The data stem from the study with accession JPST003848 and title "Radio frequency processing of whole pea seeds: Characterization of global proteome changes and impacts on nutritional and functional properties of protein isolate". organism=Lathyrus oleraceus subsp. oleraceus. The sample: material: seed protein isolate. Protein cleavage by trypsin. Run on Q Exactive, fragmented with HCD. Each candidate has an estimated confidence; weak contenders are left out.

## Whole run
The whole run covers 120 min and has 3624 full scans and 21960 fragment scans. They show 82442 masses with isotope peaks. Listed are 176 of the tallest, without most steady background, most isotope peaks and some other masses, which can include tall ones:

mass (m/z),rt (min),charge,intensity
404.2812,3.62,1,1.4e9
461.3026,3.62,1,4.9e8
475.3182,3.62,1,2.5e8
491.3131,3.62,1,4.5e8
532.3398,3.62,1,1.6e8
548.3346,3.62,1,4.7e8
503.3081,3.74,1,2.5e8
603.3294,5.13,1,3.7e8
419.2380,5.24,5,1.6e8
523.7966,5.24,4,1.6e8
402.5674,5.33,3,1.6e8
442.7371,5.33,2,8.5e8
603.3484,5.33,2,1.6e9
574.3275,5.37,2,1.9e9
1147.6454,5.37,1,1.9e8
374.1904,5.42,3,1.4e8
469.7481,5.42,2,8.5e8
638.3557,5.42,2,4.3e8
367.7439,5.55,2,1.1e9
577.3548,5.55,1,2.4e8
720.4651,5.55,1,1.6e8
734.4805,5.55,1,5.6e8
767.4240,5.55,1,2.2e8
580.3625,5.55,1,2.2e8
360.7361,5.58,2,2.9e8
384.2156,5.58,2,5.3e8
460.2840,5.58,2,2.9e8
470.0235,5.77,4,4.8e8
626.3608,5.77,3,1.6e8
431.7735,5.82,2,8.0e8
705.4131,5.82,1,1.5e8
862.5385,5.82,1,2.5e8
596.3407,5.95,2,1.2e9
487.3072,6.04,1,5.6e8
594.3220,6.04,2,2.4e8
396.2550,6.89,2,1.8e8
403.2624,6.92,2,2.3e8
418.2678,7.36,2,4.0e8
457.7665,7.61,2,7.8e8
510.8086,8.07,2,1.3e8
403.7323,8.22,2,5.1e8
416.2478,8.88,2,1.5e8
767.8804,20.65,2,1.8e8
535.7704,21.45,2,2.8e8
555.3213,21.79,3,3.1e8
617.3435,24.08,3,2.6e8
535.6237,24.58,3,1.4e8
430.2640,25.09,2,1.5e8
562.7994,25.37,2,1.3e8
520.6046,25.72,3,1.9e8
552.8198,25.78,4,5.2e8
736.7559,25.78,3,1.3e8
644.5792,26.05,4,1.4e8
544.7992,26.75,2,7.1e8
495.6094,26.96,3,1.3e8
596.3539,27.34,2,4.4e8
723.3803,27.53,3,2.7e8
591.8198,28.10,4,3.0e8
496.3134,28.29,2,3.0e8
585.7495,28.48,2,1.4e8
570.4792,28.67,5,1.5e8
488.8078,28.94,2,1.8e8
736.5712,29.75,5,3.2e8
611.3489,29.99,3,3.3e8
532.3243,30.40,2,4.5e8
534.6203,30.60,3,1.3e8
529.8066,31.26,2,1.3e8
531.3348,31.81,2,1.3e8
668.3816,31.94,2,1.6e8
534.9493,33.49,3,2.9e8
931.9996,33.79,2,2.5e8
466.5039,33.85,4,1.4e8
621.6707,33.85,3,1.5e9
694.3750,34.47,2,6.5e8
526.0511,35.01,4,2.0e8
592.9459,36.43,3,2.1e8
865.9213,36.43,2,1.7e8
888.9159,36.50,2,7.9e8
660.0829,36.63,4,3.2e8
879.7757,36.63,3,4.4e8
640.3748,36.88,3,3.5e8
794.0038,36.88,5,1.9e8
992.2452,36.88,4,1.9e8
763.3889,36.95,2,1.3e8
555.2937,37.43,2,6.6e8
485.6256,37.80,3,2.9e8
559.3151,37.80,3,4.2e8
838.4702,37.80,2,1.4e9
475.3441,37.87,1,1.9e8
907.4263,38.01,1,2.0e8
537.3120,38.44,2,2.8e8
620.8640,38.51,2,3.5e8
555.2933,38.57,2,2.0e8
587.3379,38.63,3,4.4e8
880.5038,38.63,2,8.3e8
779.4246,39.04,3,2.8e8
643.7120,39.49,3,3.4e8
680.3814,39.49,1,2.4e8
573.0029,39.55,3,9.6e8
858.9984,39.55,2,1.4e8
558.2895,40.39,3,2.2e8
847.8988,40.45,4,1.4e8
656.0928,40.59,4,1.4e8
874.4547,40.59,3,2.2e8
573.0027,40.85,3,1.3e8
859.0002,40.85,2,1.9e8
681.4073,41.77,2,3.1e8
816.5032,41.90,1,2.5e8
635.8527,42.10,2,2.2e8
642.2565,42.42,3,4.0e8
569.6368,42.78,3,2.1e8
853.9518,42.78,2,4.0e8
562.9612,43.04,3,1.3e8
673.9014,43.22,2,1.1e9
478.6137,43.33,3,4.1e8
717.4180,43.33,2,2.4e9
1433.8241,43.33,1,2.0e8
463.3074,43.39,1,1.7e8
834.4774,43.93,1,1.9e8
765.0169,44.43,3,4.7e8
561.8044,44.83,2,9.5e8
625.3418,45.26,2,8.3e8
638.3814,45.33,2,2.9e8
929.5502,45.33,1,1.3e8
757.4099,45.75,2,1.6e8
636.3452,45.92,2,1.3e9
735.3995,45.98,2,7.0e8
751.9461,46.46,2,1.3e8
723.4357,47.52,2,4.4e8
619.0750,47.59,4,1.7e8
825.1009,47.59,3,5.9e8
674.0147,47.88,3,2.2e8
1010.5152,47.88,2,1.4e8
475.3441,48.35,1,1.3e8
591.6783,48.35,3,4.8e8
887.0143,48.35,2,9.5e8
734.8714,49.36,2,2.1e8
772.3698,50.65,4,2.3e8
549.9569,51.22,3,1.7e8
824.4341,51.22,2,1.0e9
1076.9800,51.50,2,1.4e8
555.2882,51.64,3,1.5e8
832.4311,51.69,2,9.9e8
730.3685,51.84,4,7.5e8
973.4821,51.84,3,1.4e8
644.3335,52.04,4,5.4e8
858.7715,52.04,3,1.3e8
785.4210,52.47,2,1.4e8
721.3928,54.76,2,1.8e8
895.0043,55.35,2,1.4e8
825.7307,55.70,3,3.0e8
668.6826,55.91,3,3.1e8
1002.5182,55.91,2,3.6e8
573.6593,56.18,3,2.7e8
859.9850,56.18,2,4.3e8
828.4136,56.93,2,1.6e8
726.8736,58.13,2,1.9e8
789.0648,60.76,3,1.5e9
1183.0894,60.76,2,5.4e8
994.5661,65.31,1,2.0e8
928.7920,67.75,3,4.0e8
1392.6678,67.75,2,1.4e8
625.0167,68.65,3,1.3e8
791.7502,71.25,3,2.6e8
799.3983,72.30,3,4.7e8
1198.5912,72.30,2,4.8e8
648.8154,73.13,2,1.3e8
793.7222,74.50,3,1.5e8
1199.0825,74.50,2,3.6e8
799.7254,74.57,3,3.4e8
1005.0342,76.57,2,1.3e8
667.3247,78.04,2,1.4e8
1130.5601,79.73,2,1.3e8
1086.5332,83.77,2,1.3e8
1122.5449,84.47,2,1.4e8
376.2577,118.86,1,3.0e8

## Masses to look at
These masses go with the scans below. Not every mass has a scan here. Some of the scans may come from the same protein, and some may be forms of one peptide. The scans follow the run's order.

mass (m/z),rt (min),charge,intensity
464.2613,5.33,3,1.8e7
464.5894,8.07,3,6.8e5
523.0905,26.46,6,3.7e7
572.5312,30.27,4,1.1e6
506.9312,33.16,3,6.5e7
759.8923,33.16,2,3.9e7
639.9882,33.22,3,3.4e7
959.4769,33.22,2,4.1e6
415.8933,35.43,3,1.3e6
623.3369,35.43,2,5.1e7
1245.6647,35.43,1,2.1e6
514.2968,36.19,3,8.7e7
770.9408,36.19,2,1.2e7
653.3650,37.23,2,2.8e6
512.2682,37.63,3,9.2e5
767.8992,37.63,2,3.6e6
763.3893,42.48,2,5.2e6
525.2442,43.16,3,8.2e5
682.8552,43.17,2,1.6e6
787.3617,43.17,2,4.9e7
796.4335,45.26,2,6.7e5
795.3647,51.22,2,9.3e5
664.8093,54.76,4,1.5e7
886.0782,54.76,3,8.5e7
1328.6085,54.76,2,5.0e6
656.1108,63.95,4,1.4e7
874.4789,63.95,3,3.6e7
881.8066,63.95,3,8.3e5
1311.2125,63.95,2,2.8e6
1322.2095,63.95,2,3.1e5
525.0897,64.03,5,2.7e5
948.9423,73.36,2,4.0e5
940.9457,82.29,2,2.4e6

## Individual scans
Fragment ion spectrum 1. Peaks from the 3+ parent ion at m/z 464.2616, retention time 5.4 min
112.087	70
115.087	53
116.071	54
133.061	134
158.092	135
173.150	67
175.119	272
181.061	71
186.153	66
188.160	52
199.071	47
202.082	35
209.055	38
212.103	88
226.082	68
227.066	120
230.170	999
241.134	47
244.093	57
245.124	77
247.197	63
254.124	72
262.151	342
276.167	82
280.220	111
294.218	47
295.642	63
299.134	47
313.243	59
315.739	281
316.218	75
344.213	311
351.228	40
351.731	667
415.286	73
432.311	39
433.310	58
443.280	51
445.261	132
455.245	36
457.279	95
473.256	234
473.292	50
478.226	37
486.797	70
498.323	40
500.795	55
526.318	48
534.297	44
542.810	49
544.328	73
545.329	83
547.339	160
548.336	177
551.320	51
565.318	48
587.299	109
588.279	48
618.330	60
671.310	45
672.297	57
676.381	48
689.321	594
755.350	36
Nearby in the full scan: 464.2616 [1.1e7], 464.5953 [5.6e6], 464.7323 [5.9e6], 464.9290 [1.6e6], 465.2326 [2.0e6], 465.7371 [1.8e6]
Proposed sequence: [TMT6plex]-K[TMT6plex]DPNSESR
Confidence in the match: 99%
Source protein: Seed linoleate 9S-lipoxygenase-3 (LOX1.3, P09918)
What each peak is:
  112.087 Imm-R-NH3
  158.092 y1-NH3
  175.119 y1
  230.170 cleaved tag
  245.124 y2-NH3
  262.151 y2
  294.218 b1++
  299.134 internal-PNS
  351.731 b2++
  457.279 b4++
  478.226 y4
  500.795 b5++
  565.318 b6++
  671.310 y6-H2O
  672.297 y6-NH3
  689.321 y6

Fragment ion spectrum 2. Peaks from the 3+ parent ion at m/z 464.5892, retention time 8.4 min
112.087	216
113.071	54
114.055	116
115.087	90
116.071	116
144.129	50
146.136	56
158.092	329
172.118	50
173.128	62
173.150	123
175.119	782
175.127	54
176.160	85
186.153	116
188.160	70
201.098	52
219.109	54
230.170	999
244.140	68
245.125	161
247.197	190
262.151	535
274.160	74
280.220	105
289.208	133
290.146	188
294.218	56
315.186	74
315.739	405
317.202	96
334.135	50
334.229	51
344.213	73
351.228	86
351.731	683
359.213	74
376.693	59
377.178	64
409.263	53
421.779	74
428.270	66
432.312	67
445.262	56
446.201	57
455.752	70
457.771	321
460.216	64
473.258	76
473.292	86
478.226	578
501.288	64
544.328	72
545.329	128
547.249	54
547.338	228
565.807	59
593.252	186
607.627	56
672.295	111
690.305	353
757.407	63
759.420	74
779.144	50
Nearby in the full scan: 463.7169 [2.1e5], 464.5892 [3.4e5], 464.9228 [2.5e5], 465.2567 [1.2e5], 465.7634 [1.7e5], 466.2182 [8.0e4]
Relative to scan 1, the neutral mass is about 0.98 Da heavier. Shared peaks include that scan's b1++, b2++, y1, y2 and y4. Shifted by that mass, divided by the ion's charge: scan 1's b4++ to 457.771, b5++ to 501.288, b6++ to 565.807, y6 to 690.305.
Proposed sequence: [TMT6plex]-K[TMT6plex]DPN[Deamidated]SESR
Confidence in the match: 99%
Source protein: Seed linoleate 9S-lipoxygenase-3 (LOX1.3, P09918)
What each peak is:
  112.087 Imm-R-NH3
  158.092 y1-NH3
  175.119 y1
  230.170 cleaved tag
  244.140 y2-H2O
  245.125 y2-NH3
  262.151 y2
  294.218 b1++
  351.731 b2++
  457.771 b4++
  460.216 y4-H2O
  478.226 y4
  501.288 b5++
  565.807 b6++
  593.252 y5
  672.295 y6-H2O
  690.305 y6

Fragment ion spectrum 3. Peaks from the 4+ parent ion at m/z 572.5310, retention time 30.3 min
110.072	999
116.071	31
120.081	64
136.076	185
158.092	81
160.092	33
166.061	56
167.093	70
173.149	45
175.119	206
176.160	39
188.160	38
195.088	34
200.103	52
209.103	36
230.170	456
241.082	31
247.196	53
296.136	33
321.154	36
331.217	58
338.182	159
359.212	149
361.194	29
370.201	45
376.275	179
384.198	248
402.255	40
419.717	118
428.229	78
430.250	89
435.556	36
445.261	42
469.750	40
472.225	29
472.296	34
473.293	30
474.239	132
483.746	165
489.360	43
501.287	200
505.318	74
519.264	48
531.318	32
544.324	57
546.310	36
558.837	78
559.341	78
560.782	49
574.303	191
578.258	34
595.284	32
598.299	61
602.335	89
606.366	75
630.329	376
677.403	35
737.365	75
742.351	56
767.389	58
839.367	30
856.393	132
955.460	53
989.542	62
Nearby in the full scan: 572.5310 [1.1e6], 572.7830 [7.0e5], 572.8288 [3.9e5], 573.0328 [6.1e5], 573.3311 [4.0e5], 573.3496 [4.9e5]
Proposed sequence: [TMT6plex]-EAAEHAQATGHVNFQEYR
Confidence in the match: 99%
Source protein: Ubiquitin thioesterase OTU (KIW84_020301, A0A9D5B7N9)
What each peak is:
  110.072 Imm-H
  120.081 Imm-F
  136.076 Imm-Y
  158.092 y1-NH3
  167.093 internal-GH-CO
  175.119 y1
  195.088 internal-GH
  200.103 internal-AQ
  209.103 internal-HA
  230.170 cleaved tag
  296.136 internal-TGH
  321.154 y2-NH3
  331.217 a1
  338.182 y2
  359.212 b1
  384.198 b5++
  402.255 a2
  419.717 b6++
  430.250 b2
  473.293 a3
  483.746 b7++
  501.287 b3
  519.264 b8++
  560.782 b9-H2O++
  578.258 y4-NH3
  595.284 y4
  598.299 b10++
  602.335 a4
  630.329 b4
  742.351 y5
  767.389 b5
  839.367 y6-NH3
  856.393 y6
  955.460 y7
Probable second peptide in the scan: [TMT6plex]-SQEYANDATEK[TMT6plex], 3+, precursor 571.96. Ions: y1 376.275, b2 445.261, y2 505.318, b3 574.303, y3 606.366, y4 677.403, b4 737.365

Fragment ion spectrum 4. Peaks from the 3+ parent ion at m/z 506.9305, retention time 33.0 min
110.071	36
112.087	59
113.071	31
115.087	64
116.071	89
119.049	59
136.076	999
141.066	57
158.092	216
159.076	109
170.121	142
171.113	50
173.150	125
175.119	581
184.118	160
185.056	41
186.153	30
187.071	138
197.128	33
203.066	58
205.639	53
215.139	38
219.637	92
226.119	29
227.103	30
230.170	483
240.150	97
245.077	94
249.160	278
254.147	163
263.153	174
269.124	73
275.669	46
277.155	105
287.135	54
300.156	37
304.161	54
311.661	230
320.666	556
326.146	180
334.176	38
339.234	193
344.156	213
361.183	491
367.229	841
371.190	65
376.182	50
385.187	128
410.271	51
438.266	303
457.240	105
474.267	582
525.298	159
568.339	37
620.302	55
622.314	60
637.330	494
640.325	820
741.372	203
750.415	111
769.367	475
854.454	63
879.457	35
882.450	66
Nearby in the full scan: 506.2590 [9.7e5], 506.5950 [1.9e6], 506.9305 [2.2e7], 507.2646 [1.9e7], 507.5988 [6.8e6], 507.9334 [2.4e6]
Proposed sequence: [TMT6plex]-HASDELYLGER
Confidence in the match: 70%
Lower-ranked matches: [TMT6plex]-HASDEIYLGER (confidence 30%)
Mass alone cannot separate the I and L versions.
Source protein: Seed linoleate 9S-lipoxygenase-3 (LOX1.3, P09918)
What each peak is (top candidate):
  110.071 Imm-H
  112.087 Imm-R-NH3
  136.076 Imm-Y
  141.066 internal-AS-H2O
  158.092 y1-NH3
  159.076 internal-AS
  171.113 internal-LG
  175.119 y1
  184.118 b1++
  185.056 internal-SD-H2O
  187.071 internal-GE
  203.066 internal-SD
  219.637 b2++
  230.170 cleaved tag
  245.077 internal-DE
  249.160 internal-LY-CO
  254.147 b3-H2O++
  263.153 b3++
  277.155 internal-LY
  287.135 y2-NH3
  300.156 internal-LGE
  304.161 y2
  311.661 b4-H2O++
  320.666 b4++
  334.176 internal-YLG
  339.234 a1
  344.156 y3-NH3
  361.183 y3
  367.229 b1
  376.182 b5-H2O++
  385.187 b5++
  410.271 a2
  438.266 b2
  457.240 y4-NH3
  474.267 y4
  525.298 b3
  620.302 y5-NH3
  622.314 b4-H2O
  637.330 y5
  640.325 b4
  741.372 a5
  750.415 y6
  769.367 b5
  854.454 a6
  879.457 y7
  882.450 b6

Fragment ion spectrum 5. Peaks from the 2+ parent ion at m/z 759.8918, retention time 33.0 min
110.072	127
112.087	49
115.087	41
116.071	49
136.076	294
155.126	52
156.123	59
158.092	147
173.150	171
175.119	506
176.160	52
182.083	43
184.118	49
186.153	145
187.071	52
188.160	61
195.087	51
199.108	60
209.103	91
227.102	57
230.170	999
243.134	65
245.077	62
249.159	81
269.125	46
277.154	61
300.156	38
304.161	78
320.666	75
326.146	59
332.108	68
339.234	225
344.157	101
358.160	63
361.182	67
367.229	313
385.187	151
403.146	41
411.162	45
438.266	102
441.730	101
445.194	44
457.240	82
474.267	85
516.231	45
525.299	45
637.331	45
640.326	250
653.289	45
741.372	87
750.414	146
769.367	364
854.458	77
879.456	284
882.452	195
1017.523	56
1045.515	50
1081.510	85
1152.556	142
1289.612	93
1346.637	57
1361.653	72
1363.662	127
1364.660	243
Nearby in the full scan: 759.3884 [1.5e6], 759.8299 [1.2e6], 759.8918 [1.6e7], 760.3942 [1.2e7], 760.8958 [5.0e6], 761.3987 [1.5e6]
Proposed sequence: [TMT6plex]-HASDELYLGER
Confidence in the match: 70%
Lower-ranked matches: [TMT6plex]-HASDEIYLGER (confidence 30%)
Mass alone cannot separate the I and L versions.
Source protein: Seed linoleate 9S-lipoxygenase-3 (LOX1.3, P09918)
What each peak is (top candidate):
  110.072 Imm-H
  112.087 Imm-R-NH3
  136.076 Imm-Y
  158.092 y1-NH3
  175.119 y1
  187.071 internal-GE
  230.170 cleaved tag
  243.134 internal-EL
  245.077 internal-DE
  249.159 internal-LY-CO
  277.154 internal-LY
  300.156 internal-LGE
  304.161 y2
  332.108 internal-SDE
  339.234 a1
  344.157 y3-NH3
  358.160 internal-DEL
  361.182 y3
  367.229 b1
  385.187 b5++
  403.146 internal-ASDE
  438.266 b2
  441.730 b6++
  445.194 internal-SDEL
  457.240 y4-NH3
  474.267 y4
  525.299 b3
  637.331 y5
  640.326 b4
  741.372 a5
  750.414 y6
  769.367 b5
  854.458 a6
  879.456 y7
  882.452 b6
  1017.523 a7
  1045.515 b7
  1081.510 y9
  1152.556 y10

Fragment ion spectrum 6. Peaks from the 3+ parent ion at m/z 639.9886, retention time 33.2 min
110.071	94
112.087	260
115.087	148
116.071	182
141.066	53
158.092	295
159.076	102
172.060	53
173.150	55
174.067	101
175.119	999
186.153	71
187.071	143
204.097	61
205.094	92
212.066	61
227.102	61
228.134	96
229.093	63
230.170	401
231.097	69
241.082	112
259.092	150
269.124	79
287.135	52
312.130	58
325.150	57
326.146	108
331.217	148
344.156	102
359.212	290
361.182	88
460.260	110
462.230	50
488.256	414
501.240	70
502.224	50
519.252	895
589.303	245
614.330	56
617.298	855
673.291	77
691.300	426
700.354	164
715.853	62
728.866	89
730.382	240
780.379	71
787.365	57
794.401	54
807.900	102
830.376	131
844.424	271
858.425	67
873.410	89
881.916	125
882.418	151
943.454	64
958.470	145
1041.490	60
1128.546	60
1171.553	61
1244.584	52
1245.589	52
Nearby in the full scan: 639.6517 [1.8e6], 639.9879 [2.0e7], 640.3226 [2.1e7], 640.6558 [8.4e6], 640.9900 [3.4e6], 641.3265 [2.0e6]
Proposed sequence: [TMT6plex]-EEELNNLRGDGTGER
Confidence in the match: 99%
Source protein: Seed linoleate 9S-lipoxygenase-3 (LOX1.3, P09918)
What each peak is:
  112.087 Imm-R-NH3
  141.066 internal-GT-H2O
  158.092 y1-NH3
  159.076 internal-GT
  175.119 y1
  187.071 internal-GE
  228.134 internal-LN
  229.093 internal-NN
  230.170 cleaved tag
  231.097 internal-EE-CO
  241.082 internal-EE-H2O
  259.092 internal-EE
  287.135 y2-NH3
  331.217 a1
  344.156 y3-NH3
  359.212 b1
  361.182 y3
  460.260 a2
  462.230 y4
  488.256 b2
  501.240 y5-H2O
  502.224 y5-NH3
  519.252 y5
  589.303 a3
  614.330 b8++
  617.298 b3
  673.291 y7-H2O
  691.300 y7
  700.354 b10++
  715.853 y13++
  728.866 b11++
  730.382 b4
  780.379 y14++
  807.900 b13++
  830.376 y8-NH3
  844.424 b5
  943.454 y9-NH3
  958.470 b6
  1171.553 y11-NH3

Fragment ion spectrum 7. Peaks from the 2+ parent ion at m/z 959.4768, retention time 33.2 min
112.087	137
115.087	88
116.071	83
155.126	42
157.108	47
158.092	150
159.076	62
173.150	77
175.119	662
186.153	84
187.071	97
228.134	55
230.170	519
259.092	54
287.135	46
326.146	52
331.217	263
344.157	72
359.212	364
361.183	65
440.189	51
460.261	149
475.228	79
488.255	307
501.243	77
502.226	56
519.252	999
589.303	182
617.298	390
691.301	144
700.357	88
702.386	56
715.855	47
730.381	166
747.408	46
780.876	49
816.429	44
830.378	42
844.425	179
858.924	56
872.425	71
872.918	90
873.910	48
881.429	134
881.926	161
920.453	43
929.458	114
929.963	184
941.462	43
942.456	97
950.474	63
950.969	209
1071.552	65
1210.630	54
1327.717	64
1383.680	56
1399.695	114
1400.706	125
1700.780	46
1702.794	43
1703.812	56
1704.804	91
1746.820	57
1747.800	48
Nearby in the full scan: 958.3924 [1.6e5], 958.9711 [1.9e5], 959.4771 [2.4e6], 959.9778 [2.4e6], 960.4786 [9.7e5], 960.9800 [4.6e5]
Same neutral mass as scan 6, at another charge and at about the same time. The peaks in common include that scan's b4, b5, b10++, y1, y3, y5, y7 and y13++.
Proposed sequence: [TMT6plex]-EEELNNLRGDGTGER
Confidence in the match: 99%
Source protein: Seed linoleate 9S-lipoxygenase-3 (LOX1.3, P09918)
What each peak is:
  112.087 Imm-R-NH3
  157.108 y1-H2O
  158.092 y1-NH3
  159.076 internal-GT
  175.119 y1
  187.071 internal-GE
  228.134 internal-LN
  230.170 cleaved tag
  259.092 internal-EE
  287.135 y2-NH3
  331.217 a1
  344.157 y3-NH3
  359.212 b1
  361.183 y3
  460.261 a2
  488.255 b2
  501.243 y5-H2O
  502.226 y5-NH3
  519.252 y5
  589.303 a3
  617.298 b3
  691.301 y7
  700.357 b10++
  702.386 a4
  715.855 y13++
  730.381 b4
  816.429 a5
  830.378 y8-NH3
  844.425 b5
  872.425 b14++
  950.474 prec-H2O++
  950.969 prec-NH3++
  1071.552 b7
  1210.630 b8-NH3
  1399.695 b10
  1400.706 b10 iso1

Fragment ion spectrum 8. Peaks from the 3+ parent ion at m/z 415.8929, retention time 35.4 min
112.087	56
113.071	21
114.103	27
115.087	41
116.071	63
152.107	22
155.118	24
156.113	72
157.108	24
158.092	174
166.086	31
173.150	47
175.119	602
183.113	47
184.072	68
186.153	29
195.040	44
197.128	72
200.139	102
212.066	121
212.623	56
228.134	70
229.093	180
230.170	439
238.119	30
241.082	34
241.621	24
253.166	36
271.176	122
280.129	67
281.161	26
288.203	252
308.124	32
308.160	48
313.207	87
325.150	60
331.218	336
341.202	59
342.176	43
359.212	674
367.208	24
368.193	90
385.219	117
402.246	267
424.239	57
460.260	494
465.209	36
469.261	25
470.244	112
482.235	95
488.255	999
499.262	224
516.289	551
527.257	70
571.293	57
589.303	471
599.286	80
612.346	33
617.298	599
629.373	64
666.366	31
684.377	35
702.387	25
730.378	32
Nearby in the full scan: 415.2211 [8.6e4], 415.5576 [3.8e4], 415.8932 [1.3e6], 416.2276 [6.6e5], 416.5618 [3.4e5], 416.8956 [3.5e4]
Relative to scan 7, this peptide measures about 672.28 Da lighter. Shared peaks include scan 7's b1, b2, b3, b4 and y1.
Proposed sequence: [TMT6plex]-EEELNNLR
Confidence in the match: 99%
Source protein: Seed linoleate 9S-lipoxygenase-3 (LOX1.3, P09918)
What each peak is:
  112.087 Imm-R-NH3
  157.108 y1-H2O
  158.092 y1-NH3
  175.119 y1
  200.139 internal-LN-CO
  228.134 internal-LN
  229.093 internal-NN
  230.170 cleaved tag
  271.176 y2-NH3
  288.203 y2
  331.218 a1
  342.176 internal-LNN
  359.212 b1
  385.219 y3-NH3
  402.246 y3
  460.260 a2
  470.244 b2-H2O
  488.255 b2
  499.262 y4-NH3
  516.289 y4
  589.303 a3
  599.286 b3-H2O
  612.346 y5-NH3
  617.298 b3
  629.373 y5
  702.387 a4
  730.378 b4

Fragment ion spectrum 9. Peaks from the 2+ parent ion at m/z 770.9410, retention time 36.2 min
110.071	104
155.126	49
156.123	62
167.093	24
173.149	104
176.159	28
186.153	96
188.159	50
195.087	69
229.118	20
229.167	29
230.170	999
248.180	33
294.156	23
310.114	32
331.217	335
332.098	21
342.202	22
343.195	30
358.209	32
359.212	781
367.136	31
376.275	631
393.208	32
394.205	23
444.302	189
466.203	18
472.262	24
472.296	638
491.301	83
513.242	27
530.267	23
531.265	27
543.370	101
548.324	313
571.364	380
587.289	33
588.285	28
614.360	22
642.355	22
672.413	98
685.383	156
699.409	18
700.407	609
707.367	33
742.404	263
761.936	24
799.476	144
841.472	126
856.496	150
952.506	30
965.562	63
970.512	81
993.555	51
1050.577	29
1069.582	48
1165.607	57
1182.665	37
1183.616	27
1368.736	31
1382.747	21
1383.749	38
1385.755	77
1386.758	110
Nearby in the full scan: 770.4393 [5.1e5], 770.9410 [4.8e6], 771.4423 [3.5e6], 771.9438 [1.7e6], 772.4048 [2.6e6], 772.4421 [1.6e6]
Proposed sequence: [TMT6plex]-ELVEVGHGDK[TMT6plex]
Confidence in the match: 99%
Source protein: Seed linoleate 9S-lipoxygenase-3 (LOX1.3, P09918)
What each peak is:
  110.071 Imm-H
  167.093 internal-GH-CO
  195.087 internal-GH
  229.118 internal-VE
  230.170 cleaved tag
  294.156 internal-VGH
  310.114 internal-HGD
  331.217 a1
  342.202 internal-LVE
  359.212 b1
  367.136 internal-GHGD
  376.275 y1
  444.302 a2
  472.296 b2
  491.301 y2
  543.370 a3
  548.324 y3
  571.364 b3
  672.413 a4
  685.383 y4
  700.407 b4
  742.404 y5
  761.936 prec-H2O++
  799.476 b5
  841.472 y6
  856.496 b6
  952.506 y7-H2O
  965.562 a7
  970.512 y7
  993.555 b7
  1050.577 b8
  1069.582 y8
  1165.607 b9
  1182.665 y9

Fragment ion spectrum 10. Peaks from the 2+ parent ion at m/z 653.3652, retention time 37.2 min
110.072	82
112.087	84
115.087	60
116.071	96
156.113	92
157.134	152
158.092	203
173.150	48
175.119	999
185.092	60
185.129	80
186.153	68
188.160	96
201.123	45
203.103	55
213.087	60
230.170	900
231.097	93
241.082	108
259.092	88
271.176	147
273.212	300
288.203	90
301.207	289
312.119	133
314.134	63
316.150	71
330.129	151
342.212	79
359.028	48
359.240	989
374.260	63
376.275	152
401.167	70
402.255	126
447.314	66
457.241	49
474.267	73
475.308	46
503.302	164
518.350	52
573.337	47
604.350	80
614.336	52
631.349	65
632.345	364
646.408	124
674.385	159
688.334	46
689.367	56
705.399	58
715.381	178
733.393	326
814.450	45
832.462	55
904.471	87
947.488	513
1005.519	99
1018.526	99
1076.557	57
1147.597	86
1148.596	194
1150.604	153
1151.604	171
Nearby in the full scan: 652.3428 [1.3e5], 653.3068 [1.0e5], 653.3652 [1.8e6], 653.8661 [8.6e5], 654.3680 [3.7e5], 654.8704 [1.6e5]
Proposed sequence: [TMT6plex]-ATTETVDALR
Confidence in the match: 99%
Source protein: RWD domain-containing protein (KIW84_058272, A0A9D4X5G6)
What each peak is:
  112.087 Imm-R-NH3
  157.134 internal-AL-CO
  158.092 y1-NH3
  175.119 y1
  185.092 internal-TT-H2O
  185.129 internal-AL
  201.123 internal-TV
  203.103 internal-TT
  213.087 internal-TE-H2O
  230.170 cleaved tag
  231.097 internal-TE
  271.176 y2-NH3
  273.212 a1
  288.203 y2
  301.207 b1
  316.150 internal-TVD
  342.212 y3-NH3
  359.240 y3
  374.260 a2
  402.255 b2
  457.241 y4-NH3
  474.267 y4
  475.308 a3
  503.302 b3
  573.337 y5
  604.350 a4
  614.336 b4-H2O
  632.345 b4
  674.385 y6
  705.399 a5
  715.381 b5-H2O
  733.393 b5
  814.450 b6-H2O
  832.462 b6
  904.471 y8
  947.488 b7
  1005.519 y9
  1018.526 b8

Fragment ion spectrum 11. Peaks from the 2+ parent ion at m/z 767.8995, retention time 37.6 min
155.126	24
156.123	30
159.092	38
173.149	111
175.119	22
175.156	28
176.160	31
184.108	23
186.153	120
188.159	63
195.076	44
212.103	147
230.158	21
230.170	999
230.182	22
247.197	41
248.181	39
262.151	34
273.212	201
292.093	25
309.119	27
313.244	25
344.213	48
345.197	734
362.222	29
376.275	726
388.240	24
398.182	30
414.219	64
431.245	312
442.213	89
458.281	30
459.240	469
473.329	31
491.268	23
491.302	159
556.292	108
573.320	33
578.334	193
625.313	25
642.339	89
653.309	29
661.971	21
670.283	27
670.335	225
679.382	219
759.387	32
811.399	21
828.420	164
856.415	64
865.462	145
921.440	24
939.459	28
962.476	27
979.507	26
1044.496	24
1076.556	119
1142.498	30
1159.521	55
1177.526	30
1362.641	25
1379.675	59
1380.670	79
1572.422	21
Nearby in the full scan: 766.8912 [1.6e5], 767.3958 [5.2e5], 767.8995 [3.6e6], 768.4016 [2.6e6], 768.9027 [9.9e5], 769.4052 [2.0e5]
Proposed sequence: [TMT6plex]-DNPNWTSDK[TMT6plex]
Confidence in the match: 99%
Source protein: Seed linoleate 9S-lipoxygenase-3 (LOX1.3, P09918)
What each peak is:
  159.092 Imm-W
  184.108 internal-NP-CO
  212.103 internal-NP
  230.170 cleaved tag
  345.197 b1
  376.275 y1
  398.182 internal-PNW
  431.245 a2
  442.213 b2-NH3
  459.240 b2
  491.302 y2
  556.292 b3
  578.334 y3
  642.339 a4
  653.309 b4-NH3
  670.335 b4
  679.382 y4
  759.387 prec-NH3++
  828.420 a5
  856.415 b5
  865.462 y5
  939.459 b6-H2O
  962.476 y6-NH3
  979.507 y6
  1044.496 b7
  1076.556 y7
  1142.498 b8-NH3
  1159.521 b8

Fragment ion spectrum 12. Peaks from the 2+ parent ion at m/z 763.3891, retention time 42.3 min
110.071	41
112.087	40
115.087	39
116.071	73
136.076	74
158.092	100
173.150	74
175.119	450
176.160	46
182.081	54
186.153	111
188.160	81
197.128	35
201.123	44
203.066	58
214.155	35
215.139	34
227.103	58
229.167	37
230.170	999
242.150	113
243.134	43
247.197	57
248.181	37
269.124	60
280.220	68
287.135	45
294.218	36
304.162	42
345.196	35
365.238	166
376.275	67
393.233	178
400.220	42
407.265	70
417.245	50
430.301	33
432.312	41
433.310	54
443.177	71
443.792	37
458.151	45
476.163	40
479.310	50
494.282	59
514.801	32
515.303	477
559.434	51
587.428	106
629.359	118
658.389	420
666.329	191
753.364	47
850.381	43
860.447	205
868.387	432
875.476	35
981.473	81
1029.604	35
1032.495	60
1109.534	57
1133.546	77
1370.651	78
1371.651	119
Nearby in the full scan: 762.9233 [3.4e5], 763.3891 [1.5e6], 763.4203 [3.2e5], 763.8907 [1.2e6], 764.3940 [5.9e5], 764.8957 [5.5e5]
Proposed sequence: [TMT6plex]-YTGDSDLQLER
Confidence in the match: 99%
Source protein: Tubulin beta-1 chain (TUBB1, P29500)
What each peak is:
  112.087 Imm-R-NH3
  136.076 Imm-Y
  158.092 y1-NH3
  175.119 y1
  203.066 internal-DS
  214.155 internal-LQ-CO
  215.139 internal-LE-CO
  230.170 cleaved tag
  242.150 internal-LQ
  243.134 internal-LE
  287.135 y2-NH3
  304.162 y2
  365.238 a1
  393.233 b1
  400.220 y3-NH3
  417.245 y3
  494.282 b2
  658.389 y5
  666.329 b4
  753.364 b5
  850.381 b6-H2O
  860.447 y7
  868.387 b6
  981.473 b7
  1032.495 y9
  1109.534 b8
  1133.546 y10

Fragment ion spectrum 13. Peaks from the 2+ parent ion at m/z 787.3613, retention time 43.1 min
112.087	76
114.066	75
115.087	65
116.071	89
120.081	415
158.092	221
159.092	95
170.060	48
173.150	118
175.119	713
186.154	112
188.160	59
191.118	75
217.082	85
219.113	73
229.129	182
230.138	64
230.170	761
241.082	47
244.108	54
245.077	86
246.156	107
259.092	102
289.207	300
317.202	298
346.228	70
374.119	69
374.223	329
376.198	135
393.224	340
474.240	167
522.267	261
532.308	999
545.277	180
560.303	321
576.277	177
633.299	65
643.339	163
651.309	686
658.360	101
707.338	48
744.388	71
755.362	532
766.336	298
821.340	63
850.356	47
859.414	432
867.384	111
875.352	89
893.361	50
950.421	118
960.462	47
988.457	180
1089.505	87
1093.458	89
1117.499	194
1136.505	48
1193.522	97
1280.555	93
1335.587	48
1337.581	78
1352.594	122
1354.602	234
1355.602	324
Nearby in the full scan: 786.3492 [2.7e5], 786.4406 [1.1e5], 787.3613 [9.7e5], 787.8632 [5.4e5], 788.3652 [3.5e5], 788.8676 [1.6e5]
Proposed sequence: [TMT6plex]-SGWM[Oxidation]TDEEFAR
Confidence in the match: 99%
Source protein: Seed linoleate 9S-lipoxygenase-3 (LOX1.3, P09918)
What each peak is:
  112.087 Imm-R-NH3
  120.081 Imm-F
  158.092 y1-NH3
  159.092 Imm-W
  175.119 y1
  191.118 internal-FA-CO
  217.082 internal-TD
  219.113 internal-FA
  229.129 y2-NH3
  230.170 cleaved tag
  241.082 internal-EE-H2O
  244.108 internal-GW
  245.077 internal-DE
  246.156 y2
  259.092 internal-EE
  289.207 a1
  317.202 b1
  346.228 a2
  374.119 internal-DEE
  374.223 b2
  376.198 y3-NH3
  393.224 y3
  522.267 y4
  532.308 a3
  560.303 b3
  633.299 y5-H2O
  643.339 b4-CH4SO
  651.309 y5
  707.338 b4
  744.388 b5-CH4SO
  755.362 prec-CH4SO++
  766.336 y6
  850.356 y7-NH3
  859.414 b6-CH4SO
  867.384 y7
  950.421 y8-CH4SO
  988.457 b7-CH4SO
  1117.499 b8-CH4SO
  1136.505 y9-CH4SO
  1193.522 y10-CH4SO

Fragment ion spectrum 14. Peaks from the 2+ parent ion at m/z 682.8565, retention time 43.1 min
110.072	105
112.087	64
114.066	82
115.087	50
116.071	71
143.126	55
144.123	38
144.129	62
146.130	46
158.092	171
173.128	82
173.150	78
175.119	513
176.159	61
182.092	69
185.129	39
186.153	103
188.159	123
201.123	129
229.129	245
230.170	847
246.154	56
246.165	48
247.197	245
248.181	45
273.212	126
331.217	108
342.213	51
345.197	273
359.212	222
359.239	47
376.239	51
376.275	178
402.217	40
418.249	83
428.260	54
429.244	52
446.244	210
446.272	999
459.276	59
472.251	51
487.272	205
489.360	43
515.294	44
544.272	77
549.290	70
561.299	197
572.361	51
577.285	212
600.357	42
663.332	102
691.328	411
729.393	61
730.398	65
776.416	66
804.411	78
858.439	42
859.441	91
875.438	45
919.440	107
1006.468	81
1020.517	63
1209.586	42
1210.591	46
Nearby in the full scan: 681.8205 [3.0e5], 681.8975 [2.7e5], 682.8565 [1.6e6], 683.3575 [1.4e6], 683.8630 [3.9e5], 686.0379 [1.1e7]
Proposed sequence: [TMT6plex]-DTMNIN[Deamidated]SLAR
Confidence in the match: 99%
Source protein: Seed linoleate 9S-lipoxygenase-3 (LOX1.3, P09918)
What each peak is:
  112.087 Imm-R-NH3
  158.092 y1-NH3
  173.128 internal-SL-CO
  175.119 y1
  185.129 internal-LA
  201.123 internal-SL
  229.129 y2-NH3
  230.170 cleaved tag
  246.154 y2
  342.213 y3-NH3
  345.197 b1
  359.239 y3
  418.249 a2
  428.260 y4-H2O
  429.244 y4-NH3
  446.244 b2
  446.272 y4
  544.272 y5-NH3
  549.290 a3
  561.299 y5
  577.285 b3
  663.332 a4
  691.328 b4
  776.416 a5
  804.411 b5
  919.440 b6
  1006.468 b7
  1020.517 y9

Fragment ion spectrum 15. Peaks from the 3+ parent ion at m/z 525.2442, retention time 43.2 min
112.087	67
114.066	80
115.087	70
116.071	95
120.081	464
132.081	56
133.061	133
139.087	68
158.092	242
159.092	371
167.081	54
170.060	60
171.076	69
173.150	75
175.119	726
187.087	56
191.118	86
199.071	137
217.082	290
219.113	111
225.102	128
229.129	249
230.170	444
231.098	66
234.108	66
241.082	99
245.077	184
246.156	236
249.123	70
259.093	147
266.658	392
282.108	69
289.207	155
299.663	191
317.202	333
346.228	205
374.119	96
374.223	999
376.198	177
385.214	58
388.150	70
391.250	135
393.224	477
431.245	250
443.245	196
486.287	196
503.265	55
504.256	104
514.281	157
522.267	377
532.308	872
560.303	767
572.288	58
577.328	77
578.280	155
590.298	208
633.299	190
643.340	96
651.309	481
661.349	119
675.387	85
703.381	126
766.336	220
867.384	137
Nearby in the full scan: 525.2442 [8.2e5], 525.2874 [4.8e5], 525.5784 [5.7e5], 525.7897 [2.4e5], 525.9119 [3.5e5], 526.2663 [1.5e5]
Same neutral mass as scan 13, in a different charge state and at about the same time. Shared peaks include that scan's b3, y1, y2, y3, y4, y5, y6 and y7.
Proposed sequence: [TMT6plex]-SGWM[Oxidation]TDEEFAR
Confidence in the match: 99%
Source protein: Seed linoleate 9S-lipoxygenase-3 (LOX1.3, P09918)
What each peak is:
  112.087 Imm-R-NH3
  120.081 Imm-F
  158.092 y1-NH3
  159.092 Imm-W
  175.119 y1
  191.118 internal-FA-CO
  199.071 internal-TD-H2O
  217.082 internal-TD
  219.113 internal-FA
  229.129 y2-NH3
  230.170 cleaved tag
  231.098 internal-EE-CO
  241.082 internal-EE-H2O
  245.077 internal-DE
  246.156 y2
  259.093 internal-EE
  289.207 a1
  317.202 b1
  346.228 a2
  374.119 internal-DEE
  374.223 b2
  376.198 y3-NH3
  393.224 y3
  504.256 y4-H2O
  522.267 y4
  532.308 a3
  560.303 b3
  633.299 y5-H2O
  643.340 b4-CH4SO
  651.309 y5
  766.336 y6
  867.384 y7

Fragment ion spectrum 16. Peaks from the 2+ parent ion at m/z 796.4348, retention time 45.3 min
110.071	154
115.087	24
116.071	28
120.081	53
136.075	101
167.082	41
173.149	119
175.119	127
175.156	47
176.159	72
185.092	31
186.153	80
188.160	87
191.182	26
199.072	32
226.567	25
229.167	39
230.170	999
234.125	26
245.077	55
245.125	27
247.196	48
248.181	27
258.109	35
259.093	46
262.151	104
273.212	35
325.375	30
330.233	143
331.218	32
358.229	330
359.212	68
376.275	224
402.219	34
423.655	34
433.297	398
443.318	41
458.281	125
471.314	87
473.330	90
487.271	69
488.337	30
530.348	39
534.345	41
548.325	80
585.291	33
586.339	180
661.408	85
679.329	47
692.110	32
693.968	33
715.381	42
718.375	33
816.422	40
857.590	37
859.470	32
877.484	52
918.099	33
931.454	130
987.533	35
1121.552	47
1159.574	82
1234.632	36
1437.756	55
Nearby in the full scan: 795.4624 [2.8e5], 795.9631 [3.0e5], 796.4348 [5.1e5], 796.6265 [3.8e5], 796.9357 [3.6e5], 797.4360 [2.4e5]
Proposed sequence: [TMT6plex]-QIDETDLDGK[TMT6plex]
Confidence in the match: 99%
Source protein: superoxide dismutase (KIW84_044075, A0A9D4XGY1)
What each peak is:
  230.170 cleaved tag
  330.233 a1
  358.229 b1
  376.275 y1
  433.297 y2
  443.318 a2
  471.314 b2
  548.325 y3
  586.339 b3
  661.408 y4
  715.381 b4
  816.422 b5
  859.470 y6-H2O
  877.484 y6
  931.454 b6
  1121.552 y8
  1159.574 b8
  1234.632 y9

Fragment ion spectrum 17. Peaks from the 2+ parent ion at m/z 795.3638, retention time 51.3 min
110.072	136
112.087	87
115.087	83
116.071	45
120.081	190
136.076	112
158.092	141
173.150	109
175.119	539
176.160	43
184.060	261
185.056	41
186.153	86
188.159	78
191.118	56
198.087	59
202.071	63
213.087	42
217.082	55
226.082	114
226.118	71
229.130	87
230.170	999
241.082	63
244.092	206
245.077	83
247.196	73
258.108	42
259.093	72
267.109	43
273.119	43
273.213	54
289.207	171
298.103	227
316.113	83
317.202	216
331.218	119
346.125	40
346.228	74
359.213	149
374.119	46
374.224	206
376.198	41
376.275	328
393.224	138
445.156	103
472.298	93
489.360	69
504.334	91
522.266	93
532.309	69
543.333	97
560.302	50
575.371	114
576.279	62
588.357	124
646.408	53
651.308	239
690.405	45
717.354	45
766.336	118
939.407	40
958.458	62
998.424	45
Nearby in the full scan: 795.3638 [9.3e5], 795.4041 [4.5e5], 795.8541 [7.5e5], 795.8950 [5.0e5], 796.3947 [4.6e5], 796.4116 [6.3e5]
Against scan 15, this peptide measures about 16.00 Da heavier. Recurring here: scan 15's b1, b2, b3, y1, y3, y4, y5 and y6.
Proposed sequence: [TMT6plex]-SGWM[Dioxidation]TDEEFAR
Confidence in the match: 55%
Lower-ranked matches: [TMT6plex]-SGW[Dioxidation]MTDEEFAR (confidence 35%)
Positional isomers that this scan does not fully resolve.
Source protein: Seed linoleate 9S-lipoxygenase-3 (LOX1.3, P09918)
What each peak is (top candidate):
  112.087 Imm-R-NH3
  120.081 Imm-F
  158.092 y1-NH3
  175.119 y1
  229.130 y2-NH3
  230.170 cleaved tag
  289.207 a1
  317.202 b1
  346.125 internal-TDE
  346.228 a2
  374.119 internal-DEE
  374.224 b2
  376.198 y3-NH3
  393.224 y3
  522.266 y4
  532.309 a3
  560.302 b3
  651.308 y5
  766.336 y6
  939.407 b6

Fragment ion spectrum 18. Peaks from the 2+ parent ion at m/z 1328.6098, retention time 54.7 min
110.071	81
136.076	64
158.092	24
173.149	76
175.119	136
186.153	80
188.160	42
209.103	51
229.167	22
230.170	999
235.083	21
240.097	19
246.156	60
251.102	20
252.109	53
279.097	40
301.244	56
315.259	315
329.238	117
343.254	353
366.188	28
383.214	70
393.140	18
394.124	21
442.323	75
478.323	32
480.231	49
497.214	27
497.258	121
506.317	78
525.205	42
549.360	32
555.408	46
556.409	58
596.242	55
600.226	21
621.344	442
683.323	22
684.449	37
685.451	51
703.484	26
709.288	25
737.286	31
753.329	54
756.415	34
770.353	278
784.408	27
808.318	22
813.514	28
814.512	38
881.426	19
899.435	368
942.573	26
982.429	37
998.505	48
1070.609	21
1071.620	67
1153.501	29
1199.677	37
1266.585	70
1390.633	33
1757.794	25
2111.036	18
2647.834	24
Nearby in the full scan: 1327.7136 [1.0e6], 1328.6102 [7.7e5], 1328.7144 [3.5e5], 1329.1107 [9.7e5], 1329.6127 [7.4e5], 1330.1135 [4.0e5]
Proposed sequence: [TMT6plex]-IYDYDVYNDLGNPDSGENHAR
Confidence in the match: 99%
Source protein: Seed linoleate 9S-lipoxygenase-3 (LOX1.3, P09918)
What each peak is:
  110.071 Imm-H
  136.076 Imm-Y
  158.092 y1-NH3
  175.119 y1
  209.103 internal-HA
  230.170 cleaved tag
  246.156 y2
  251.102 internal-YD-CO
  252.109 internal-NH
  279.097 internal-YD
  315.259 a1
  343.254 b1
  366.188 y3-NH3
  383.214 y3
  393.140 internal-YND
  394.124 internal-DYD
  478.323 a2
  480.231 y4-NH3
  497.258 y4
  506.317 b2
  600.226 internal-PDSGEN
  621.344 b3
  683.323 y6
  753.329 y7-NH3
  756.415 a4
  770.353 y7
  784.408 b4
  881.426 b5-H2O
  899.435 b5
  982.429 y9
  998.505 b6
  1153.501 y11
  1266.585 y12
  1390.633 b9
  1757.794 y16

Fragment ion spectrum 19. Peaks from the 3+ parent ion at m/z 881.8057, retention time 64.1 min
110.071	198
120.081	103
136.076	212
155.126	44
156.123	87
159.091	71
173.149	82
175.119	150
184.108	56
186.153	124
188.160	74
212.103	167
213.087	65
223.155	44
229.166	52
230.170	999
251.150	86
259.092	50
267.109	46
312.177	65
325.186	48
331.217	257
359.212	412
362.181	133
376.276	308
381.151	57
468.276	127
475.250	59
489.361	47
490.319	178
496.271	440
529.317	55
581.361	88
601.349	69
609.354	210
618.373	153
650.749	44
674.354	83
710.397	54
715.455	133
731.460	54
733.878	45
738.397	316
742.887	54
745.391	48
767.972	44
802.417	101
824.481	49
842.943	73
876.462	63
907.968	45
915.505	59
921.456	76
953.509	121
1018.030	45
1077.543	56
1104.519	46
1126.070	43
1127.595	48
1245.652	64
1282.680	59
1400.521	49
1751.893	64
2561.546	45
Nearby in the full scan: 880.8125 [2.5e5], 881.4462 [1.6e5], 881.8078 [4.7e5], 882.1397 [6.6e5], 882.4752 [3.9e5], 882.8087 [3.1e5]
Proposed sequence: [TMT6plex]-EHLEPNLEGLTVEEAIQNK[TMT6plex] with a sodium ion in place of a proton (+21.982 Da) (unlocalised)
Confidence in the match: 90%
Source protein: Seed linoleate 9S-lipoxygenase-3 (LOX1.3, P09918)
What each peak is:
  110.071 Imm-H
  184.108 internal-PN-CO
  212.103 internal-PN
  223.155 internal-HL-CO
  230.170 cleaved tag
  251.150 internal-HL
  325.186 internal-PNL
  331.217 a1
  359.212 b1
  376.276 y1
  468.276 a2
  475.250 b6++
  490.319 y2
  496.271 b2
  581.361 a3
  601.349 y3-NH3
  609.354 b3
  618.373 y3
  710.397 a4
  731.460 y4
  738.397 b4
  921.456 b14++
  1018.030 y16++
  1077.543 b17++
  1282.680 y9

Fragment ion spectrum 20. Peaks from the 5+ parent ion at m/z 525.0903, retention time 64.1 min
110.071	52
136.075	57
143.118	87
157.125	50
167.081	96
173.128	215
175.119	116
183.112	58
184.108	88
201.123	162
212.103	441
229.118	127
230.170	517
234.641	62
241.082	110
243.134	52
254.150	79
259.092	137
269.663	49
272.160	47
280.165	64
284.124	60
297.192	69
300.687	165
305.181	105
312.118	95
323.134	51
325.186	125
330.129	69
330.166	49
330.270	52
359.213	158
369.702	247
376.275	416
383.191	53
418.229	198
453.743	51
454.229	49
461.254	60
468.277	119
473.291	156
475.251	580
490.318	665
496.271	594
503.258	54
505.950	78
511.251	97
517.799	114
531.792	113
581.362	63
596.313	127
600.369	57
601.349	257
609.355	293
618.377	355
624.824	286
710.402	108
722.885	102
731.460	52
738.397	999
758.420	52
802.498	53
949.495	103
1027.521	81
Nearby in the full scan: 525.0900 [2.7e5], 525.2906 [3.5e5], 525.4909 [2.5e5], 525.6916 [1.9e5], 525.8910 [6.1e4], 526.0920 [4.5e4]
Compared with scan 19, the neutral mass is about 21.98 Da lighter. The peaks in common include scan 19's b2, b3, b4, b6++, y1, y2, y3 and y4.
Proposed sequence: [TMT6plex]-EHLEPNLEGLTVEEAIQNK[TMT6plex]
Confidence in the match: 99%
Source protein: Seed linoleate 9S-lipoxygenase-3 (LOX1.3, P09918)
What each peak is:
  110.071 Imm-H
  173.128 internal-TV-CO
  183.112 internal-TV-H2O
  184.108 internal-PN-CO
  201.123 internal-TV
  212.103 internal-PN
  229.118 internal-VE
  230.170 cleaved tag
  241.082 internal-EE-H2O
  243.134 internal-LE
  254.150 internal-GLT-H2O
  259.092 internal-EE
  272.160 internal-GLT
  305.181 b3++
  312.118 internal-EEA-H2O
  325.186 internal-PNL
  330.129 internal-EEA
  330.166 internal-TVE
  359.213 b1
  369.702 b4++
  376.275 y1
  418.229 b5++
  454.229 internal-LEPN
  468.277 a2
  473.291 y2-NH3
  475.251 b6++
  490.318 y2
  496.271 b2
  511.251 internal-PNLEG
  531.792 b7++
  581.362 a3
  596.313 b8++
  600.369 y3-H2O
  601.349 y3-NH3
  609.355 b3
  618.377 y3
  624.824 b9++
  710.402 a4
  722.885 b11-H2O++
  731.460 y4
  738.397 b4
  802.498 y5
  949.495 b6

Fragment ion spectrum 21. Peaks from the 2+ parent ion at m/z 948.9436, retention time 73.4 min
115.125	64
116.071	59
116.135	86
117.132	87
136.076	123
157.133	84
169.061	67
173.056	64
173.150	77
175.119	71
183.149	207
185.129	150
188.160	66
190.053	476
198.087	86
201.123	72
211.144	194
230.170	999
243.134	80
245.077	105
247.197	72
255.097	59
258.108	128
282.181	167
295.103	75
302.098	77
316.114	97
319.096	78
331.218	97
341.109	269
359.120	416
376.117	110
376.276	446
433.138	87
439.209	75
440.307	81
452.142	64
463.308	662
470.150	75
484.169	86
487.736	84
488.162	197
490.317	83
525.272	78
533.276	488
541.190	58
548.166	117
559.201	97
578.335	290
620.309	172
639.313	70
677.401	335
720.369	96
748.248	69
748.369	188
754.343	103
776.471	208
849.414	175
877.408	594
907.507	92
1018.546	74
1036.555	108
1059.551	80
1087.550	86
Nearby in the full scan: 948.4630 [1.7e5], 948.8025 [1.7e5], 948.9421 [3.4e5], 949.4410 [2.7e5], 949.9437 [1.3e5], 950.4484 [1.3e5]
Proposed sequence: [Acetyl]-M[Oxidation]EGGDEALEMVVDSK[TMT6plex]
Confidence in the match: 99%
Source protein: Nascent polypeptide-associated complex subunit alpha-like UBA domain-containing protein (KIW84_014436, A0A9D5GZB1)
What each peak is:
  190.053 b1
  230.170 cleaved tag
  255.097 b2-CH4SO
  302.098 internal-GDE
  316.114 internal-DEA
  319.096 b2
  359.120 internal-EGGD
  376.117 b3
  376.276 y1
  433.138 b4
  463.308 y2
  484.169 b5-CH4SO
  548.166 b5
  578.335 y3
  677.401 y4
  748.248 b7
  776.471 y5
  907.507 y6
  1018.546 y7-H2O
  1036.555 y7

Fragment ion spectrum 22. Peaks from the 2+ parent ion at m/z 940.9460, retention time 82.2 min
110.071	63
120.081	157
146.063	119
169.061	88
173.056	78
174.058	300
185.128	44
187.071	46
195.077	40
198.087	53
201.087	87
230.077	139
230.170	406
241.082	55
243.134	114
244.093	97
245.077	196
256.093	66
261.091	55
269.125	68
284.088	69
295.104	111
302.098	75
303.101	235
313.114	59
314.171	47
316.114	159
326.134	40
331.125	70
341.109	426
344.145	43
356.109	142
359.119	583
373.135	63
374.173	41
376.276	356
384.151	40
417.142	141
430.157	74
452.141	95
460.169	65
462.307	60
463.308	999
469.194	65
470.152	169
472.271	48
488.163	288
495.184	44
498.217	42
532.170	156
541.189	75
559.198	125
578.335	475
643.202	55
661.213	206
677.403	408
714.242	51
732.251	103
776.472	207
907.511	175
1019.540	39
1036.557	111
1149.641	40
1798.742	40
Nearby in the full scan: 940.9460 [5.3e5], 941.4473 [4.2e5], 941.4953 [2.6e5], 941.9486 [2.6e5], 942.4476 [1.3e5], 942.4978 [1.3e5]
Relative to scan 21, this peptide measures about 16.00 Da lighter. Shared peaks include scan 21's y1, y2, y3, y4, y5, y6 and y7. Shifted by that mass: that scan's b1 to 174.058, b2 to 303.101, b4 to 417.142, b5 to 532.170, b7 to 732.251.
Proposed sequence: [Acetyl]-MEGGDEALEMVVDSK[TMT6plex]
Confidence in the match: 99%
Source protein: Nascent polypeptide-associated complex subunit alpha-like UBA domain-containing protein (KIW84_014436, A0A9D5GZB1)
What each peak is:
  146.063 a1
  169.061 internal-EG-H2O
  173.056 internal-GD
  174.058 b1
  185.128 internal-AL
  187.071 internal-EG
  201.087 internal-EA
  230.077 internal-GGD
  230.170 cleaved tag
  243.134 internal-LE
  244.093 internal-EGG
  245.077 internal-DE
  261.091 internal-EM
  284.088 internal-GDE-H2O
  302.098 internal-GDE
  303.101 b2
  314.171 internal-EAL
  316.114 internal-DEA
  359.119 internal-EGGD
  373.135 internal-GDEA
  374.173 internal-LEM
  376.276 y1
  417.142 b4
  463.308 y2
  532.170 b5
  578.335 y3
  643.202 b6-H2O
  661.213 b6
  677.403 y4
  714.242 b7-H2O
  732.251 b7
  776.472 y5
  907.511 y6
  1036.557 y7
  1149.641 y8

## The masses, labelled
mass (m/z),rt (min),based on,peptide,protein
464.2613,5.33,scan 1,[TMT6plex]-K[TMT6plex]DPNSESR,LOX1.3
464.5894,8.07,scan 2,[TMT6plex]-K[TMT6plex]DPN[Deamidated]SESR,LOX1.3
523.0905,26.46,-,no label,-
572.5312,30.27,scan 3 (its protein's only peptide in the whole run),[TMT6plex]-EAAEHAQATGHVNFQEYR,Ubiquitin thioesterase OTU (A0A9D5B7N9) (rests on one peptide)
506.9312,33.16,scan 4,[TMT6plex]-HASDELYLGER (I or L uncertain),LOX1.3
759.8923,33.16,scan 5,[TMT6plex]-HASDELYLGER (I or L uncertain),LOX1.3
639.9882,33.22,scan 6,[TMT6plex]-EEELNNLRGDGTGER,LOX1.3
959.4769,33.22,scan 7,[TMT6plex]-EEELNNLRGDGTGER,LOX1.3
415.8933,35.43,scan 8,[TMT6plex]-EEELNNLR,LOX1.3
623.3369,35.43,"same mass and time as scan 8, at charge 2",[TMT6plex]-EEELNNLR,LOX1.3
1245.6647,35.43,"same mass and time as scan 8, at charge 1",[TMT6plex]-EEELNNLR,LOX1.3
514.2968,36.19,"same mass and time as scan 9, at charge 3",[TMT6plex]-ELVEVGHGDK[TMT6plex],LOX1.3
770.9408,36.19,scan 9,[TMT6plex]-ELVEVGHGDK[TMT6plex],LOX1.3
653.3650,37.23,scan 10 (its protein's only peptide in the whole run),[TMT6plex]-ATTETVDALR,RWD domain-containing protein (A0A9D4X5G6) (rests on one peptide)
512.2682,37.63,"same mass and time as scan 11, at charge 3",[TMT6plex]-DNPNWTSDK[TMT6plex],LOX1.3
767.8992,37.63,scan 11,[TMT6plex]-DNPNWTSDK[TMT6plex],LOX1.3
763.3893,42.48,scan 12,[TMT6plex]-YTGDSDLQLER,TUBB1
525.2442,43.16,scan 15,[TMT6plex]-SGWM[Oxidation]TDEEFAR,LOX1.3
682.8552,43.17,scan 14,[TMT6plex]-DTMNIN[Deamidated]SLAR,LOX1.3
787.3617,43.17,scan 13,[TMT6plex]-SGWM[Oxidation]TDEEFAR,LOX1.3
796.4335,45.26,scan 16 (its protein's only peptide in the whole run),[TMT6plex]-QIDETDLDGK[TMT6plex],superoxide dismutase (A0A9D4XGY1) (rests on one peptide)
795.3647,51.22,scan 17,[TMT6plex]-SGWM[Dioxidation]TDEEFAR (site uncertain),LOX1.3
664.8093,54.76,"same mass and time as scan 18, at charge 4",[TMT6plex]-IYDYDVYNDLGNPDSGENHAR,LOX1.3
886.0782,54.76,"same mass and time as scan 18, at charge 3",[TMT6plex]-IYDYDVYNDLGNPDSGENHAR,LOX1.3
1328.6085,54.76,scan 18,[TMT6plex]-IYDYDVYNDLGNPDSGENHAR,LOX1.3
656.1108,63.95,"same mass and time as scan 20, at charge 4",[TMT6plex]-EHLEPNLEGLTVEEAIQNK[TMT6plex],LOX1.3
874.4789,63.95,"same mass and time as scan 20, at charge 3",[TMT6plex]-EHLEPNLEGLTVEEAIQNK[TMT6plex],LOX1.3
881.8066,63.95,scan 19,[TMT6plex]-EHLEPNLEGLTVEEAIQNK[TMT6plex] + a sodium ion in place of a proton (+21.982 Da) (site open),LOX1.3
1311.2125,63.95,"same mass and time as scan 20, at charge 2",[TMT6plex]-EHLEPNLEGLTVEEAIQNK[TMT6plex],LOX1.3
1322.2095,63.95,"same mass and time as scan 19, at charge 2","[TMT6plex]-EHLEPNLEGLTVEEAIQNK[TMT6plex], carrying a sodium ion in place of a proton (+21.982 Da) at an undetermined site",LOX1.3
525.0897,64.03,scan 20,[TMT6plex]-EHLEPNLEGLTVEEAIQNK[TMT6plex],LOX1.3
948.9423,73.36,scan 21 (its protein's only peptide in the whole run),[Acetyl]-M[Oxidation]EGGDEALEMVVDSK[TMT6plex],Nascent polypeptide-associated complex subunit alpha-like UBA domain-containing protein (A0A9D5GZB1) (rests on one peptide)
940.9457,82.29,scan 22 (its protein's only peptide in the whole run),[Acetyl]-MEGGDEALEMVVDSK[TMT6plex],Nascent polypeptide-associated complex subunit alpha-like UBA domain-containing protein (A0A9D5GZB1) (rests on one peptide)

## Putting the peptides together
- Scans 1, 2, 4, 5, 6, 7, 8, 9, 11, 13, 14, 15, 17, 18, 19 and 20: 10 peptides of Seed linoleate 9S-lipoxygenase-3 (LOX1.3, P09918). These scans cover residues 184-198, 204-224, 248-255, 360-370, 408-426, 557-566, 674-683 and 780-799 of its 861 residues.